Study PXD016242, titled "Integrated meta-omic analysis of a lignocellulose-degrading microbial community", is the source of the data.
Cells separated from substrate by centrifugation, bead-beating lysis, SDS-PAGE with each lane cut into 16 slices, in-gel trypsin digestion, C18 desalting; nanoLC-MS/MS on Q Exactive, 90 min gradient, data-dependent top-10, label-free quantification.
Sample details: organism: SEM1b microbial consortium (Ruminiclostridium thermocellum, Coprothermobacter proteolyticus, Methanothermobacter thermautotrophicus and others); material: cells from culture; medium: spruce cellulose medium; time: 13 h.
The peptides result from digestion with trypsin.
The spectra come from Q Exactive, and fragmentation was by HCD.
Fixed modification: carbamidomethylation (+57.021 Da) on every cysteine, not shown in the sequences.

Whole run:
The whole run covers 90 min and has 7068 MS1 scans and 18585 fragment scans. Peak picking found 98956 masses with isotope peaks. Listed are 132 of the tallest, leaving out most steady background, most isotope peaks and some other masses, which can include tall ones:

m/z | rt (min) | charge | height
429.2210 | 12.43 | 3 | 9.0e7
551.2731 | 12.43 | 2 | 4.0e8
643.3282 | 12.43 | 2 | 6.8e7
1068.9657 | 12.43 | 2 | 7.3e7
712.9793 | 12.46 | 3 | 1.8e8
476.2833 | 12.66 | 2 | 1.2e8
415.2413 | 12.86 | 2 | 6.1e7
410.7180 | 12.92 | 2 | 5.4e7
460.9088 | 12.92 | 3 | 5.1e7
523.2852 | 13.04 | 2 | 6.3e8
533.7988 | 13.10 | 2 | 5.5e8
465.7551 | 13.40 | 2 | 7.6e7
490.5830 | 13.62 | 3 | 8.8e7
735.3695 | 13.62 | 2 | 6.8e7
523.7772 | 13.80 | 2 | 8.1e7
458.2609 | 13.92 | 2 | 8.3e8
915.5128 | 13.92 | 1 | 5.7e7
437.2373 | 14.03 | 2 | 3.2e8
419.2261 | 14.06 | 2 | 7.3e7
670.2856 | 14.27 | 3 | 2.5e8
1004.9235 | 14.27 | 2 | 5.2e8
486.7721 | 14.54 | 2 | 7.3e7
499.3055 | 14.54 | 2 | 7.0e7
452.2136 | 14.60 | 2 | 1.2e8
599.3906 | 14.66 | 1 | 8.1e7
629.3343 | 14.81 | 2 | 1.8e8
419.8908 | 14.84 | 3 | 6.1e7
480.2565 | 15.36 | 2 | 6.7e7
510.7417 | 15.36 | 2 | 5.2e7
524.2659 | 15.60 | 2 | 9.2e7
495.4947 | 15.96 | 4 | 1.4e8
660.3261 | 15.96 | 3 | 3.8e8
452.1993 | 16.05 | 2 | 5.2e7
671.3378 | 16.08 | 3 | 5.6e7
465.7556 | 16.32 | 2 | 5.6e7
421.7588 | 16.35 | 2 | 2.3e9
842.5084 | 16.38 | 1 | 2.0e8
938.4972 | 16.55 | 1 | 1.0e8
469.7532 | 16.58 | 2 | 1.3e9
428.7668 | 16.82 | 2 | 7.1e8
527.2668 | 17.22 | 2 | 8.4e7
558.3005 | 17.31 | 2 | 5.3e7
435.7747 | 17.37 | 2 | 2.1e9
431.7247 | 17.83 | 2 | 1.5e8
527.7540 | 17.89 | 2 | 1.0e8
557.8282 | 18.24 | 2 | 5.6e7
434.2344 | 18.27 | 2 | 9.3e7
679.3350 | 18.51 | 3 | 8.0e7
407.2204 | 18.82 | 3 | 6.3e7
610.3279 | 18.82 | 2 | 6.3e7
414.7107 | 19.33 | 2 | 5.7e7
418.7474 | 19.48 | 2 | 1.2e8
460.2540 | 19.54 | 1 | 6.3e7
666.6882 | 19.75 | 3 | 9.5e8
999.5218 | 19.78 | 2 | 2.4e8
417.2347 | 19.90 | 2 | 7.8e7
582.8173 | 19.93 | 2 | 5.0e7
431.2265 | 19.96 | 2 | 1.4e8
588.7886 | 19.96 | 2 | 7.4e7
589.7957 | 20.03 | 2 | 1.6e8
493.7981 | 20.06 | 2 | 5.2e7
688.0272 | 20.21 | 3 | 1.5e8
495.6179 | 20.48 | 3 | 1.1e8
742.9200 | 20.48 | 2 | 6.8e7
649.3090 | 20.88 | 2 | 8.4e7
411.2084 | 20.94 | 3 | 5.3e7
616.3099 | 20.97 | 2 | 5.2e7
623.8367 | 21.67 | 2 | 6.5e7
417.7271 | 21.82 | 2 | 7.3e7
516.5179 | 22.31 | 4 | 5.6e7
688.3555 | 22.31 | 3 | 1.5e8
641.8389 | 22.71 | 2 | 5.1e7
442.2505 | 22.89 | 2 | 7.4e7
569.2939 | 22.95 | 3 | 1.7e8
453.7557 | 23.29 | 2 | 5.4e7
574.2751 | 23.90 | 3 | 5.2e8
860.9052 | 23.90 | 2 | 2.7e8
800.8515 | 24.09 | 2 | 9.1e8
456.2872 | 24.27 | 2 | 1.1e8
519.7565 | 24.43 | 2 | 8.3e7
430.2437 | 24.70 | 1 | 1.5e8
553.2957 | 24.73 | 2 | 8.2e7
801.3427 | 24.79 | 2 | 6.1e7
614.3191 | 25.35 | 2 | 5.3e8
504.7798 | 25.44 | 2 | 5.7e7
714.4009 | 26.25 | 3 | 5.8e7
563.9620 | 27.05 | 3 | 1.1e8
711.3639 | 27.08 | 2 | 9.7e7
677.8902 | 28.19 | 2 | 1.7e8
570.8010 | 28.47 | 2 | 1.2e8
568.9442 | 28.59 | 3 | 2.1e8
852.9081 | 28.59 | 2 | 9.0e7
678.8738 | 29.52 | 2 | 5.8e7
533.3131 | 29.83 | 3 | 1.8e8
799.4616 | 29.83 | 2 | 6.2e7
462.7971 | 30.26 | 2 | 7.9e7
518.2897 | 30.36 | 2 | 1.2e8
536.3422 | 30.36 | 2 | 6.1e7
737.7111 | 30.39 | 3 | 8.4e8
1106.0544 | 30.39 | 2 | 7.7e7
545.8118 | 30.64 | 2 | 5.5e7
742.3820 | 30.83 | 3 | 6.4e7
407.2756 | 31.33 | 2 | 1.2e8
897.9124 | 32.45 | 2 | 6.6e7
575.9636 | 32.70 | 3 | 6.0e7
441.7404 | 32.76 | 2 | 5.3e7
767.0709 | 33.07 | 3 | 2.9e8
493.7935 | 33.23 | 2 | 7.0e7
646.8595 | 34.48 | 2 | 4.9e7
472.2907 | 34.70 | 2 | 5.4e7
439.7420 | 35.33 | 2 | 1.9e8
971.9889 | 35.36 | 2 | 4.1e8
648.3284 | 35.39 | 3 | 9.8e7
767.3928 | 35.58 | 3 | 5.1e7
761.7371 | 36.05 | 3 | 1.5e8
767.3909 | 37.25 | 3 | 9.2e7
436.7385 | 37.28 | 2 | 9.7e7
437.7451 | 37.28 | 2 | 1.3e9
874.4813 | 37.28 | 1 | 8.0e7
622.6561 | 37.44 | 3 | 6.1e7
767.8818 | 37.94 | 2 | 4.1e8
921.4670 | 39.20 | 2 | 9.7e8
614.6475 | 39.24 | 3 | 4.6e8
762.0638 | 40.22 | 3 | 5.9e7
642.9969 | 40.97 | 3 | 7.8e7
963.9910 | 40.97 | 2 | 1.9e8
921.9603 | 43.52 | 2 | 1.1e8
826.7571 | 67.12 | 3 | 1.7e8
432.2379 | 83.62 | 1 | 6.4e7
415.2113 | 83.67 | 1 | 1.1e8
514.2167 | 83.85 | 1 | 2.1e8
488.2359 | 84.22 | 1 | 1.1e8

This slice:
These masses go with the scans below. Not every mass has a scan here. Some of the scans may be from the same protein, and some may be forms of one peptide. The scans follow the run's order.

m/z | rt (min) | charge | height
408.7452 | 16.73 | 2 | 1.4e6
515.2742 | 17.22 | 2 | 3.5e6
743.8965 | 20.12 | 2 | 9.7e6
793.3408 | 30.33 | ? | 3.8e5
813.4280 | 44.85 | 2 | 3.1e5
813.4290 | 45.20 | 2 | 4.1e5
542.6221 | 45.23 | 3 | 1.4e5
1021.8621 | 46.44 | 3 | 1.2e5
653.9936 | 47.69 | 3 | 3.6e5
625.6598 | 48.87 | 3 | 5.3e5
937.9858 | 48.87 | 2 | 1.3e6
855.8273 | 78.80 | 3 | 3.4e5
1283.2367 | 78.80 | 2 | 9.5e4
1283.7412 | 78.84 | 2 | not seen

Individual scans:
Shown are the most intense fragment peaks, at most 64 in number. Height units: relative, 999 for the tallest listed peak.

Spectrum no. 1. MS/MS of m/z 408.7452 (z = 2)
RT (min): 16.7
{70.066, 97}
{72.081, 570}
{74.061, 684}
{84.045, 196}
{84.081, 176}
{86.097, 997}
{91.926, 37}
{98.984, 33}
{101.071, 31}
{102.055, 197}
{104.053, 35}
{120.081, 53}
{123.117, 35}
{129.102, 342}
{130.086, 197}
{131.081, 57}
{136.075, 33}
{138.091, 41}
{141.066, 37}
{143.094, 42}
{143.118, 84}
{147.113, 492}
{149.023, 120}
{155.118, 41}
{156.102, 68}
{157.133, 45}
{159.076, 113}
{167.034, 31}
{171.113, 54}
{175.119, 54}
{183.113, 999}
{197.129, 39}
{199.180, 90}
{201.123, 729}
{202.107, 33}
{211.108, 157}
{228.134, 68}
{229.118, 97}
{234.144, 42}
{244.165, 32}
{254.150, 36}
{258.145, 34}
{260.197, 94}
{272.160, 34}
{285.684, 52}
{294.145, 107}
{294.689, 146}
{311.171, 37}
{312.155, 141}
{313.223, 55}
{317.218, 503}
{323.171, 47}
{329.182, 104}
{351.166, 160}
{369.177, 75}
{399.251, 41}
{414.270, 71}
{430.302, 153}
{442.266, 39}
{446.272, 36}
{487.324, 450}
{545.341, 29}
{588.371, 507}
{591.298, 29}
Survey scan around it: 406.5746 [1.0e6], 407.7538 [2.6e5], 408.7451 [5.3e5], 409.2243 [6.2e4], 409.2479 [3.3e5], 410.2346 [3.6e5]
Best candidate: EVTGLGLK
Reliability: probable
Fragment ions:
m/z 72.081: V immonium
m/z 74.061: T immonium
m/z 84.045: E-H2O immonium
m/z 84.081: K-NH3 immonium
m/z 86.097: L/I immonium
m/z 102.055: a1+
m/z 129.102: y1-H2O+
m/z 130.086: y1-NH3+
m/z 131.081: internal TG-CO
m/z 141.066: internal TG-H2O
m/z 143.118: internal GL-CO
m/z 147.113: y1+
m/z 159.076: internal TG
m/z 171.113: internal GL
m/z 201.123: a2+
m/z 211.108: b2-H2O+
m/z 228.134: internal GLG
m/z 229.118: b2+
m/z 244.165: y5++
m/z 254.150: internal TGL-H2O
m/z 258.145: internal VTG
m/z 260.197: y2+
m/z 272.160: internal TGL
m/z 285.684: y6-H2O++
m/z 294.689: y6++
m/z 312.155: b3-H2O+
m/z 317.218: y3+
m/z 329.182: internal TGLG
m/z 369.177: b4-H2O+
m/z 430.302: y4+
m/z 487.324: y5+
m/z 588.371: y6+

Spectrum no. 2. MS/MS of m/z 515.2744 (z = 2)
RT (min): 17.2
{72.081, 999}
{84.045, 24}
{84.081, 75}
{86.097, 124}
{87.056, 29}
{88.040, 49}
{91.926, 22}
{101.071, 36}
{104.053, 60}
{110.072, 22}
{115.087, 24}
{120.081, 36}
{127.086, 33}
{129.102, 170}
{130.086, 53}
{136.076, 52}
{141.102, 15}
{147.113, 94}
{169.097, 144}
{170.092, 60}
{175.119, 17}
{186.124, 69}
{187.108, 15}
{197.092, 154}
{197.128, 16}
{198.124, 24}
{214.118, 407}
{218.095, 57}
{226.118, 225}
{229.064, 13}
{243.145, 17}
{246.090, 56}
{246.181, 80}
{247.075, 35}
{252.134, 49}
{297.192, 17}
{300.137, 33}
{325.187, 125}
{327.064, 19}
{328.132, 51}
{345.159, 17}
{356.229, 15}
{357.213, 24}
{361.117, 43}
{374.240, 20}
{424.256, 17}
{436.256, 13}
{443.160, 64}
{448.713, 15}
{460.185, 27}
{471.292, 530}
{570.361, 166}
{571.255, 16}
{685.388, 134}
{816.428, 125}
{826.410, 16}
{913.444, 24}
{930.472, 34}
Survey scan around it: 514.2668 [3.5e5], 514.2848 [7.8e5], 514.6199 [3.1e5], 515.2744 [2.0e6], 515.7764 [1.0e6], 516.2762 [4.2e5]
Best candidate: VNMDVPQVK
Reliability: secure
Fragment ions:
m/z 72.081: V immonium
m/z 84.045: Q-NH3 immonium
m/z 84.081: K-NH3 immonium
m/z 87.056: N immonium
m/z 88.040: D immonium
m/z 101.071: Q immonium
m/z 104.053: M immonium
m/z 129.102: y1-H2O+
m/z 130.086: y1-NH3+
m/z 147.113: y1+
m/z 186.124: a2+
m/z 197.092: b2-NH3+
m/z 197.128: internal VP
m/z 198.124: internal PQ-CO
m/z 214.118: b2+
m/z 218.095: internal NM-CO
m/z 226.118: internal PQ
m/z 246.090: internal NM
m/z 246.181: y2+
m/z 247.075: internal MD
m/z 325.187: internal VPQ
m/z 328.132: b3-NH3+
m/z 345.159: b3+
m/z 356.229: y3-H2O+
m/z 357.213: y3-NH3+
m/z 361.117: internal NMD
m/z 374.240: y3+
m/z 424.256: internal VPQV
m/z 443.160: b4-NH3+
m/z 460.185: b4+
m/z 471.292: y4+
m/z 570.361: y5+
m/z 685.388: y6+
m/z 816.428: y7+
m/z 913.444: y8-NH3+
m/z 930.472: y8+

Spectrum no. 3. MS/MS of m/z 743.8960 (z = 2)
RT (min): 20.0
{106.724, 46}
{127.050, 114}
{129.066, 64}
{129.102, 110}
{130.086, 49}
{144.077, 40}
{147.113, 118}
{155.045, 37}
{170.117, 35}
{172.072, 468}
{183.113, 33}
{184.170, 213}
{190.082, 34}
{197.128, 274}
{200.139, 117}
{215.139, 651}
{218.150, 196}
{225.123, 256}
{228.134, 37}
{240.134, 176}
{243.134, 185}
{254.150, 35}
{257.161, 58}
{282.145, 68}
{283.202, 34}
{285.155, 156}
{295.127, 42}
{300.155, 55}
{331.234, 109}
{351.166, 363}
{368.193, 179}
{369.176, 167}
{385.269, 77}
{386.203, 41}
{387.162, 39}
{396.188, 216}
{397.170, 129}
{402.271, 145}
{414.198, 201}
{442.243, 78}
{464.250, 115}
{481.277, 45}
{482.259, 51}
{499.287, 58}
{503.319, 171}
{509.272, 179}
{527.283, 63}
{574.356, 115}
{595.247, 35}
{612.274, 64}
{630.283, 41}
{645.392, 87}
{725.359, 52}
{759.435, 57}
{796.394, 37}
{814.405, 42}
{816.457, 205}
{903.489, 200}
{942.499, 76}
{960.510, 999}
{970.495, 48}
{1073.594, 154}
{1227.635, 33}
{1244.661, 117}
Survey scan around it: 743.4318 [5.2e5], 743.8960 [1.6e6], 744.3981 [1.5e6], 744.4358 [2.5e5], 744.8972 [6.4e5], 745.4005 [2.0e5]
Best candidate: EIGNIGSGNAATALAK
Reliability: secure
Fragment ions:
m/z 129.102: y1-H2O+
m/z 130.086: y1-NH3+
m/z 144.077: internal GN-CO
m/z 147.113: y1+
m/z 172.072: internal GN
m/z 200.139: y2-H2O+
m/z 215.139: a2+
m/z 218.150: y2+
m/z 225.123: b2-H2O+
m/z 228.134: internal NI
m/z 243.134: b2+
m/z 282.145: b3-H2O+
m/z 285.155: internal IGN
m/z 300.155: b3+
m/z 331.234: y3+
m/z 386.203: a4+
m/z 396.188: b4-H2O+
m/z 397.170: b4-NH3+
m/z 402.271: y4+
m/z 414.198: b4+
m/z 499.287: a5+
m/z 503.319: y5+
m/z 509.272: b5-H2O+
m/z 527.283: b5+
m/z 574.356: y6+
m/z 645.392: y7+
m/z 759.435: y8+
m/z 816.457: y9+
m/z 903.489: y10+
m/z 942.499: y11-H2O+
m/z 960.510: y11+
m/z 1073.594: y12+
m/z 1227.635: y14-NH3+
m/z 1244.661: y14+

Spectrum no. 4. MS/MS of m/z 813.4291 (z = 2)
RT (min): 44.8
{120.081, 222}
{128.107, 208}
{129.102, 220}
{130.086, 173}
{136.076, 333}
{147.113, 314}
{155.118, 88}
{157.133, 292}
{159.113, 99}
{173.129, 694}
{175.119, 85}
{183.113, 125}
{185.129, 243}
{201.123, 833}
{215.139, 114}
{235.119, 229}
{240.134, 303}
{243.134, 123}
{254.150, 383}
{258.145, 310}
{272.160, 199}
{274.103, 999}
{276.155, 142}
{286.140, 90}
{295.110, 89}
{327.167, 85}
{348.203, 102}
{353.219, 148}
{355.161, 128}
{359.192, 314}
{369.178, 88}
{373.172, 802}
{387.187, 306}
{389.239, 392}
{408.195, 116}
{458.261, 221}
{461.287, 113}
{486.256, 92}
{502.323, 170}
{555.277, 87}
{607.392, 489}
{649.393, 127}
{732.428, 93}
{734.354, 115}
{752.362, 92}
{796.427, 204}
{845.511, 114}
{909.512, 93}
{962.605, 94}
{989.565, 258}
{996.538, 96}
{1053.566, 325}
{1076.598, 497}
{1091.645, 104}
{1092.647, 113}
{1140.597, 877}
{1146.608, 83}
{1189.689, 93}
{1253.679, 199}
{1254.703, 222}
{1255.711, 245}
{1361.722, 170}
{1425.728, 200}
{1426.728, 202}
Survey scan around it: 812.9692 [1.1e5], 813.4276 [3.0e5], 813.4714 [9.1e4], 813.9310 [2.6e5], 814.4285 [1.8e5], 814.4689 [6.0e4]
Best candidate: VTGDISGSIM[+15.9949]FILEK
Reliability: secure
Fragment ions:
m/z 120.081: F immonium
m/z 129.102: y1-H2O+
m/z 130.086: y1-NH3+
m/z 147.113: y1+
m/z 173.129: a2+
m/z 183.113: b2-H2O+
m/z 201.123: b2+
m/z 215.139: internal LE-CO
m/z 240.134: b3-H2O+
m/z 243.134: internal LE
m/z 258.145: b3+
m/z 274.103: internal TGD
m/z 276.155: y2+
m/z 286.140: internal GDI
m/z 295.110: internal M[+15.9949]F
m/z 355.161: b4-H2O+
m/z 373.172: b4+
m/z 387.187: internal TGDI
m/z 389.239: y3+
m/z 408.195: internal IM[+15.9949]F
m/z 458.261: a5+
m/z 486.256: b5+
m/z 502.323: y4+
m/z 555.277: b6-H2O+
m/z 649.393: y5+
m/z 732.428: y6-CH4SO+
m/z 796.427: y6+
m/z 845.511: y7-CH4SO+
m/z 909.512: y7+
m/z 989.565: y9-CH4SO+
m/z 996.538: y8+
m/z 1053.566: y9+
m/z 1076.598: y10-CH4SO+
m/z 1140.597: y10+
m/z 1189.689: y11-CH4SO+
m/z 1253.679: y11+
m/z 1361.722: y13-CH4SO+
m/z 1425.728: y13+
m/z 1426.728: y13+ 13C

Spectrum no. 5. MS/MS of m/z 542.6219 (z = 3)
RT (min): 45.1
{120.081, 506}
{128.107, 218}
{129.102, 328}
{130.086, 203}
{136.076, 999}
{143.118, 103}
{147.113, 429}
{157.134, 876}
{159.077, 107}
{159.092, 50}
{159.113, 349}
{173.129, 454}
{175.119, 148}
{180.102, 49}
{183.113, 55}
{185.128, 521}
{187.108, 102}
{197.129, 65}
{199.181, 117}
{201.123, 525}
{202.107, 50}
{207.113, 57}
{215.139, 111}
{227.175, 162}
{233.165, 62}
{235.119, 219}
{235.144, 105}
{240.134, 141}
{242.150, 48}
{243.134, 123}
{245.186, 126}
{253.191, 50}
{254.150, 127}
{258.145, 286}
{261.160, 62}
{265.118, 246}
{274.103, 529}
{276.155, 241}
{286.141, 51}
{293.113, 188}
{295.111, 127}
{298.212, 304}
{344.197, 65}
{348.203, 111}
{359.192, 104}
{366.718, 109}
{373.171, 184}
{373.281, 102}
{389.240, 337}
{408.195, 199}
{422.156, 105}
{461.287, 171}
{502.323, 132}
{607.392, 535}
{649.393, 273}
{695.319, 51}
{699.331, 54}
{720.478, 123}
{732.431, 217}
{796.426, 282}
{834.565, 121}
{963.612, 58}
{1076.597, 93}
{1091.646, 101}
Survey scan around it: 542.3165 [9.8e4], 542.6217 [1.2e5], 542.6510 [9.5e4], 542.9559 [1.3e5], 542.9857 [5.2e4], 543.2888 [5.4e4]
The same neutral mass as scan 4, at another charge and at about the same time. Shared peaks include scan 4's b3+, b4+, y1+, y2+, y3+, y4+, y5+ and y6+.
Best candidate: VTGDISGSIM[+15.9949]FILEK
Reliability: secure
Fragment ions:
m/z 120.081: F immonium
m/z 129.102: y1-H2O+
m/z 130.086: y1-NH3+
m/z 147.113: y1+
m/z 173.129: a2+
m/z 183.113: b2-H2O+
m/z 201.123: b2+
m/z 240.134: b3-H2O+
m/z 258.145: b3+
m/z 274.103: internal TGD
m/z 276.155: y2+
m/z 286.141: internal GDI
m/z 373.171: b4+
m/z 389.240: y3+
m/z 408.195: internal IM[+15.9949]F
m/z 502.323: y4+
m/z 649.393: y5+
m/z 699.331: b8-H2O+
m/z 732.431: y6-CH4SO+
m/z 796.426: y6+
m/z 1076.597: y10-CH4SO+
Likely interfering peptide: ALSVYEELLPHLLK (3+, m/z 542.32): b2+ 185.128, y3+ 373.281, y5+ 607.392, y6+ 720.478, y9+ 1091.646

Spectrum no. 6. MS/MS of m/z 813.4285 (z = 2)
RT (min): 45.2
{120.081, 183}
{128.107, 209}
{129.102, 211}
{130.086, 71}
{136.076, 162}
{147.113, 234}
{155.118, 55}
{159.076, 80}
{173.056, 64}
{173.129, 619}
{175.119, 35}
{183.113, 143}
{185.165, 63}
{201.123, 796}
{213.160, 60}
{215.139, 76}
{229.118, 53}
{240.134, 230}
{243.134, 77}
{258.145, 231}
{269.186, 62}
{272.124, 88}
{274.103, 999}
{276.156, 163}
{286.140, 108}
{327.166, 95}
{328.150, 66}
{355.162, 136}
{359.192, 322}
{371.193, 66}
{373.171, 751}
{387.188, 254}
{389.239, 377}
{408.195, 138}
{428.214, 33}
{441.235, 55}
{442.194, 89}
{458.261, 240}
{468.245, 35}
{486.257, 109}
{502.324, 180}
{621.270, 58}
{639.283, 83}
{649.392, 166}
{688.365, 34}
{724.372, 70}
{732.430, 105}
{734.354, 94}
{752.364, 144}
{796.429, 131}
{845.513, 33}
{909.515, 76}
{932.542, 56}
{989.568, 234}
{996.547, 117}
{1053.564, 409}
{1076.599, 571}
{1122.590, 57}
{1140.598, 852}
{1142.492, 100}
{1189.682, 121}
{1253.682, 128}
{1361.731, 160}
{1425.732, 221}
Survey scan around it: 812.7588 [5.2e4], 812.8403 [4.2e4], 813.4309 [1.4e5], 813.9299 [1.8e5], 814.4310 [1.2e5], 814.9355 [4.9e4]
Same precursor as scan 4 and at about the same time. Shared peaks include that scan's y5+, y6+, y7+, y8+, y9+, y10+, y11+ and y13+.
Best candidate: VTGDISGSIM[+15.9949]FILEK
Reliability: secure
Fragment ions:
m/z 120.081: F immonium
m/z 129.102: y1-H2O+
m/z 130.086: y1-NH3+
m/z 147.113: y1+
m/z 159.076: internal TG
m/z 173.056: internal GD
m/z 173.129: a2+
m/z 183.113: b2-H2O+
m/z 201.123: b2+
m/z 215.139: internal LE-CO
m/z 229.118: internal DI
m/z 240.134: b3-H2O+
m/z 243.134: internal LE
m/z 258.145: b3+
m/z 274.103: internal TGD
m/z 276.156: y2+
m/z 286.140: internal GDI
m/z 355.162: b4-H2O+
m/z 373.171: b4+
m/z 387.188: internal TGDI
m/z 389.239: y3+
m/z 408.195: internal IM[+15.9949]F
m/z 458.261: a5+
m/z 468.245: b5-H2O+
m/z 486.257: b5+
m/z 502.324: y4+
m/z 649.392: y5+
m/z 732.430: y6-CH4SO+
m/z 796.429: y6+
m/z 845.513: y7-CH4SO+
m/z 909.515: y7+
m/z 932.542: y8-CH4SO+
m/z 989.568: y9-CH4SO+
m/z 996.547: y8+
m/z 1053.564: y9+
m/z 1076.599: y10-CH4SO+
m/z 1122.590: y10-H2O+
m/z 1140.598: y10+
m/z 1189.682: y11-CH4SO+
m/z 1253.682: y11+
m/z 1361.731: y13-CH4SO+
m/z 1425.732: y13+

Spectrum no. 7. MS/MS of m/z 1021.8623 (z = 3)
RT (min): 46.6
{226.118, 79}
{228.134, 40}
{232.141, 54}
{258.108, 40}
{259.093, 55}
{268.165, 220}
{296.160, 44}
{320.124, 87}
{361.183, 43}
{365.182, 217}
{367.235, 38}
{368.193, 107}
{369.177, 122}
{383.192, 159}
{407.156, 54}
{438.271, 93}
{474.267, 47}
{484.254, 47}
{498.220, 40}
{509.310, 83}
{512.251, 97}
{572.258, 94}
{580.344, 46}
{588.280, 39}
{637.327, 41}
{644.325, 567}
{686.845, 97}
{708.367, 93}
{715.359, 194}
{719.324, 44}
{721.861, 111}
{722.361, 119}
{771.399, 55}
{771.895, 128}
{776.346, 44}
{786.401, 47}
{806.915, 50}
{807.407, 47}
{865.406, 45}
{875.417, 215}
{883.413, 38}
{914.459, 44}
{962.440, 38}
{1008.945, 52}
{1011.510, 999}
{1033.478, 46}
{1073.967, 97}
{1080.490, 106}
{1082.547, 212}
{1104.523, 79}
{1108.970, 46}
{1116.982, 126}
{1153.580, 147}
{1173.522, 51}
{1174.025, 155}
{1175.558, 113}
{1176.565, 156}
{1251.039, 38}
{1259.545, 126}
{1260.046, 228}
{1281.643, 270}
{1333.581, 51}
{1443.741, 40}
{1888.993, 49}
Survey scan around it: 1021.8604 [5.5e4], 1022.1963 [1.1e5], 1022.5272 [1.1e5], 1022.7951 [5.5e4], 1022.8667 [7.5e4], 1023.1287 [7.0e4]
Best candidate: ALEEEFGVSAAAPVAVAAVGAAAPGAAAPAAEEK
Reliability: probable
Fragment ions:
m/z 226.118: internal APG
m/z 228.134: internal AVG
m/z 259.093: internal EE
m/z 268.165: internal APV
m/z 296.160: b3-H2O+
m/z 367.235: internal PVAV
m/z 368.193: internal PGAAA
m/z 369.177: internal PAAE
m/z 438.271: internal PVAVA
m/z 498.220: internal PAAEE
m/z 509.310: internal PVAVAA
m/z 572.258: b5+
m/z 644.325: y6+
m/z 715.359: y7+
m/z 719.324: b6+
m/z 776.346: b7+
m/z 786.401: y8+
m/z 875.417: b8+
m/z 914.459: y10+
m/z 962.440: b9+
m/z 1011.510: y11+
m/z 1033.478: b10+
m/z 1082.547: y12+
m/z 1104.523: b11+
m/z 1153.580: y13+
m/z 1175.558: b12+
m/z 1176.565: b12+ 13C
m/z 1281.643: y15+
m/z 1888.993: y22+

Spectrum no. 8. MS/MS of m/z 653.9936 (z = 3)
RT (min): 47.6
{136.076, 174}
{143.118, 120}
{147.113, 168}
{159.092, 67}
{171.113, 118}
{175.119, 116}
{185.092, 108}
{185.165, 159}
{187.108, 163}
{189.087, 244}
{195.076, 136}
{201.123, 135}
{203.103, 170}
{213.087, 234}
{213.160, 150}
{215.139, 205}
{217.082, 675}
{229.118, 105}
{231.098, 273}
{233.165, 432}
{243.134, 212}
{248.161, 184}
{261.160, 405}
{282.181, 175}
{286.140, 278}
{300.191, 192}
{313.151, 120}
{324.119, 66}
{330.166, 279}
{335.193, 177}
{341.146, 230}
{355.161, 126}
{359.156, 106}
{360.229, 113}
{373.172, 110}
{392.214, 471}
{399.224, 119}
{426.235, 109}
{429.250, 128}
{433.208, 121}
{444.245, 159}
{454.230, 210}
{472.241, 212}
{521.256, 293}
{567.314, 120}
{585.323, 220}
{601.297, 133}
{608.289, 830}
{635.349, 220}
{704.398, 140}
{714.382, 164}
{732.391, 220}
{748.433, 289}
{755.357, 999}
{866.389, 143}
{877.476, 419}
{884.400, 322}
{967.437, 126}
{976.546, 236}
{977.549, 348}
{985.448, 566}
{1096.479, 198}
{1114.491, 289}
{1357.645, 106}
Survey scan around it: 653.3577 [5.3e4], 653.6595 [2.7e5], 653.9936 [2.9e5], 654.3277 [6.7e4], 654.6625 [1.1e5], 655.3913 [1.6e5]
Best candidate: LGDSVLFIETEFSEGSTK picked at isotope +1
Reliability: secure
Fragment ions:
m/z 143.118: a2+
m/z 147.113: y1+
m/z 171.113: b2+
m/z 185.165: internal VL-CO
m/z 187.108: internal SV
m/z 189.087: internal ST
m/z 203.103: internal ET-CO
m/z 213.087: internal ET-H2O
m/z 213.160: internal VL
m/z 215.139: internal IE-CO
m/z 217.082: internal SE
m/z 231.098: internal ET
m/z 233.165: internal LF-CO
m/z 243.134: internal IE
m/z 248.161: y2+
m/z 261.160: internal LF
m/z 282.181: internal SVL-H2O
m/z 286.140: b3+
m/z 300.191: internal SVL
m/z 335.193: y3+
m/z 355.161: b4-H2O+
m/z 359.156: internal GDSV
m/z 360.229: internal VLF
m/z 373.172: b4+
m/z 392.214: y4+
m/z 444.245: a5+
m/z 454.230: b5-H2O+
m/z 472.241: b5+
m/z 521.256: y5+
m/z 567.314: b6-H2O+
m/z 585.323: b6+
m/z 608.289: y6+
m/z 704.398: a7+
m/z 714.382: b7-H2O+
m/z 732.391: b7+
m/z 755.357: y7+
m/z 866.389: y8-H2O+
m/z 884.400: y8+
m/z 967.437: y9-H2O+
m/z 985.448: y9+
m/z 1096.479: y10-H2O+
m/z 1114.491: y10+

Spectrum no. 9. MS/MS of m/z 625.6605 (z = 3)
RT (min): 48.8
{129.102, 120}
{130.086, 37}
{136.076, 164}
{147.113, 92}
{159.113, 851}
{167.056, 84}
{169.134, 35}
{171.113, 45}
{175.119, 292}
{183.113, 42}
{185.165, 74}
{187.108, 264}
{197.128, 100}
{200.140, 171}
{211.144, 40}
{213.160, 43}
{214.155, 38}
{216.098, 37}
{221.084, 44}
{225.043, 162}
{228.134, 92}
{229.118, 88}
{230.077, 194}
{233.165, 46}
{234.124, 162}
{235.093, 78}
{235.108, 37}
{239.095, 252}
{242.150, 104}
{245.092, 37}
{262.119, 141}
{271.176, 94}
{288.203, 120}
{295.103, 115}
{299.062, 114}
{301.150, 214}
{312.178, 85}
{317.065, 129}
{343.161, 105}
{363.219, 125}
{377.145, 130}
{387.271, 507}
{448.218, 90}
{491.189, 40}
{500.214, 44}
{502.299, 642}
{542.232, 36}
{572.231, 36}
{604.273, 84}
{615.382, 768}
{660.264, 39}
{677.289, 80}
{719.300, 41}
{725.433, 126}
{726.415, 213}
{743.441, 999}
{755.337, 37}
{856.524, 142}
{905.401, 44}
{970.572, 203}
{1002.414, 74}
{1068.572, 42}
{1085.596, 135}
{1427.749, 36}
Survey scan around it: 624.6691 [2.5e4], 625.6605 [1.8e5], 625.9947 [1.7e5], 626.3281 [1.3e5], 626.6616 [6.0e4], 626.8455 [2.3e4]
Best candidate: SVNFDNLDNIQIDVLR
Reliability: secure
Fragment ions:
m/z 159.113: a2+
m/z 175.119: y1+
m/z 185.165: internal VL-CO
m/z 187.108: b2+
m/z 200.140: internal NL-CO
m/z 213.160: internal VL
m/z 214.155: internal IQ-CO
m/z 228.134: internal NL
m/z 229.118: internal LD
m/z 230.077: internal DN
m/z 234.124: internal NF-CO
m/z 242.150: internal IQ
m/z 262.119: internal NF
m/z 271.176: y2-NH3+
m/z 288.203: y2+
m/z 301.150: b3+
m/z 343.161: internal DNL
m/z 363.219: y6-H2O++
m/z 377.145: internal NFD
m/z 387.271: y3+
m/z 448.218: b4+
m/z 491.189: internal NFDN
m/z 502.299: y4+
m/z 615.382: y5+
m/z 660.264: b6-NH3+
m/z 677.289: b6+
m/z 725.433: y6-H2O+
m/z 726.415: y6-NH3+
m/z 743.441: y6+
m/z 856.524: y7+
m/z 905.401: b8+
m/z 970.572: y8+
m/z 1002.414: b9-NH3+
m/z 1068.572: y9-NH3+
m/z 1085.596: y9+
m/z 1427.749: y12+

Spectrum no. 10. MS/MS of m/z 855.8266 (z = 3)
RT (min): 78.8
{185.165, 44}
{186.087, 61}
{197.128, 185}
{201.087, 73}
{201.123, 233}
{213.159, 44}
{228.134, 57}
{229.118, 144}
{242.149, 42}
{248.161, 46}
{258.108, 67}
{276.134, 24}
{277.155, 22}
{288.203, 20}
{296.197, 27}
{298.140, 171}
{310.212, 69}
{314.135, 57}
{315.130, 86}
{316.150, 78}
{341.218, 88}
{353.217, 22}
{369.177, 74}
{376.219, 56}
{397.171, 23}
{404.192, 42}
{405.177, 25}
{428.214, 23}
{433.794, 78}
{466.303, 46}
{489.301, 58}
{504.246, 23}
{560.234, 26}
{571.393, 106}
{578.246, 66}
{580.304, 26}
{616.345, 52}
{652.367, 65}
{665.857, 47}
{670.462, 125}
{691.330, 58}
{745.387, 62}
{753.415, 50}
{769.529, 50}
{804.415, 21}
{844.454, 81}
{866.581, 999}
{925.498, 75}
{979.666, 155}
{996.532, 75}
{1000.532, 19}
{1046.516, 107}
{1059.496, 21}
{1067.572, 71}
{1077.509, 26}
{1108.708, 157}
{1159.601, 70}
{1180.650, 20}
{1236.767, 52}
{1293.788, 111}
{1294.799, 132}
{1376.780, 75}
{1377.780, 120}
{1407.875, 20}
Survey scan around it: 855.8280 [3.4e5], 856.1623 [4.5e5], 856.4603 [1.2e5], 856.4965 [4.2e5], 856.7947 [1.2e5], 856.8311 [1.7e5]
Best candidate: VLQFQEVSDILGGAEIPVVGLLLR
Reliability: secure
Fragment ions:
m/z 185.165: a2+
m/z 186.087: internal GGA
m/z 197.128: internal PV
m/z 201.087: internal AE
m/z 201.123: internal EV-CO
m/z 213.159: b2+
m/z 228.134: internal LGG
m/z 229.118: internal EV
m/z 242.149: internal LQ
m/z 258.108: internal QE
m/z 276.134: internal QF
m/z 288.203: y2+
m/z 296.197: internal PVV
m/z 298.140: internal EVS-H2O
m/z 310.212: internal IPV
m/z 315.130: internal GGAE
m/z 316.150: internal EVS
m/z 341.218: b3+
m/z 353.217: internal PVVG
m/z 404.192: internal QFQ
m/z 405.177: internal FQE
m/z 433.794: y8++
m/z 466.303: internal PVVGL
m/z 504.246: internal FQEV
m/z 571.393: y5+
m/z 616.345: b5+
m/z 670.462: y6+
m/z 745.387: b6+
m/z 769.529: y7+
m/z 844.454: b7+
m/z 866.581: y8+
m/z 979.666: y9+
m/z 1046.516: b9+
m/z 1108.708: y10+
m/z 1159.601: b10+
m/z 1236.767: y12+
m/z 1293.788: y13+
m/z 1294.799: y13+ 13C

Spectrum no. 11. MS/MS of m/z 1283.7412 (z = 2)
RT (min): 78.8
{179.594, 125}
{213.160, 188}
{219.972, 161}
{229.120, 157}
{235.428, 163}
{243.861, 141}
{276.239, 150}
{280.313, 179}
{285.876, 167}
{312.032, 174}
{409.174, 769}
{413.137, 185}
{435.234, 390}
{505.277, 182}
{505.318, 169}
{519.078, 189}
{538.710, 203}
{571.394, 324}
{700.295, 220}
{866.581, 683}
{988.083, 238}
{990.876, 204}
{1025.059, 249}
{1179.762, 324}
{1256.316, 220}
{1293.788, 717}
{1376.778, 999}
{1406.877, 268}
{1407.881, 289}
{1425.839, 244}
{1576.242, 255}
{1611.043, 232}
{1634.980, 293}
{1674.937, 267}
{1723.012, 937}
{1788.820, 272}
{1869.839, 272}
Best candidate: VLQFQEVSDILGGAEIPVVGLLLR picked at isotope +1
Reliability: probable
Fragment ions:
m/z 213.160: b2+
m/z 571.394: y5+
m/z 866.581: y8+
m/z 1179.762: y11+
m/z 1293.788: y13+
m/z 1406.877: y14+
m/z 1407.881: y14+ 13C
m/z 1634.980: y16+

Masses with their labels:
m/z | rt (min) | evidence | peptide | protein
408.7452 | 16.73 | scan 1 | EVTGLGLK | rplL
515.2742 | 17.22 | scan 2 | VNMDVPQVK | CheC, inhibitor of MCP methylation (A3DCQ1)
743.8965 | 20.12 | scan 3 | EIGNIGSGNAATALAK | CheC, inhibitor of MCP methylation (A3DCQ1)
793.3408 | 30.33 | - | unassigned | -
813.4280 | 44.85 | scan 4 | VTGDISGSIM[+15.9949]FILEK | CheC, inhibitor of MCP methylation (A3DCQ1)
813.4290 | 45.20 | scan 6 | VTGDISGSIM[+15.9949]FILEK | CheC, inhibitor of MCP methylation (A3DCQ1)
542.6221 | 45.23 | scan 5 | VTGDISGSIM[+15.9949]FILEK | CheC, inhibitor of MCP methylation (A3DCQ1)
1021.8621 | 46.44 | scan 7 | ALEEEFGVSAAAPVAVAAVGAAAPGAAAPAAEEK | rplL
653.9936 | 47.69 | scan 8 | LGDSVLFIETEFSEGSTK picked at isotope +1 | CheC, inhibitor of MCP methylation (A3DCQ1)
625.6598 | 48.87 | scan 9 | SVNFDNLDNIQIDVLR | CheC, inhibitor of MCP methylation (A3DCQ1)
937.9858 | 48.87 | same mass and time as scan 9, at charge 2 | SVNFDNLDNIQIDVLR | CheC, inhibitor of MCP methylation (A3DCQ1)
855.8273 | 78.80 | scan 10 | VLQFQEVSDILGGAEIPVVGLLLR | CheC, inhibitor of MCP methylation (A3DCQ1)
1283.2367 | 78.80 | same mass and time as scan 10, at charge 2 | VLQFQEVSDILGGAEIPVVGLLLR | CheC, inhibitor of MCP methylation (A3DCQ1)
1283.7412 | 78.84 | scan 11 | VLQFQEVSDILGGAEIPVVGLLLR picked at isotope +1 | CheC, inhibitor of MCP methylation (A3DCQ1)

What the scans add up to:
- Scans 1 and 7: 2 peptides of Large ribosomal subunit protein bL12 (rplL, A3DIZ3, Acetivibrio thermocellus). These scans cover residues 27-60 and 83-90 of its 129 residues.
- Scans 2, 3, 4, 5, 6, 8, 9, 10 and 11: 6 peptides of CheC, inhibitor of MCP methylation (Cthe_0492, A3DCQ1, Acetivibrio thermocellus). These scans cover residues 2-33, 39-86 and 164-181 of its 206 residues.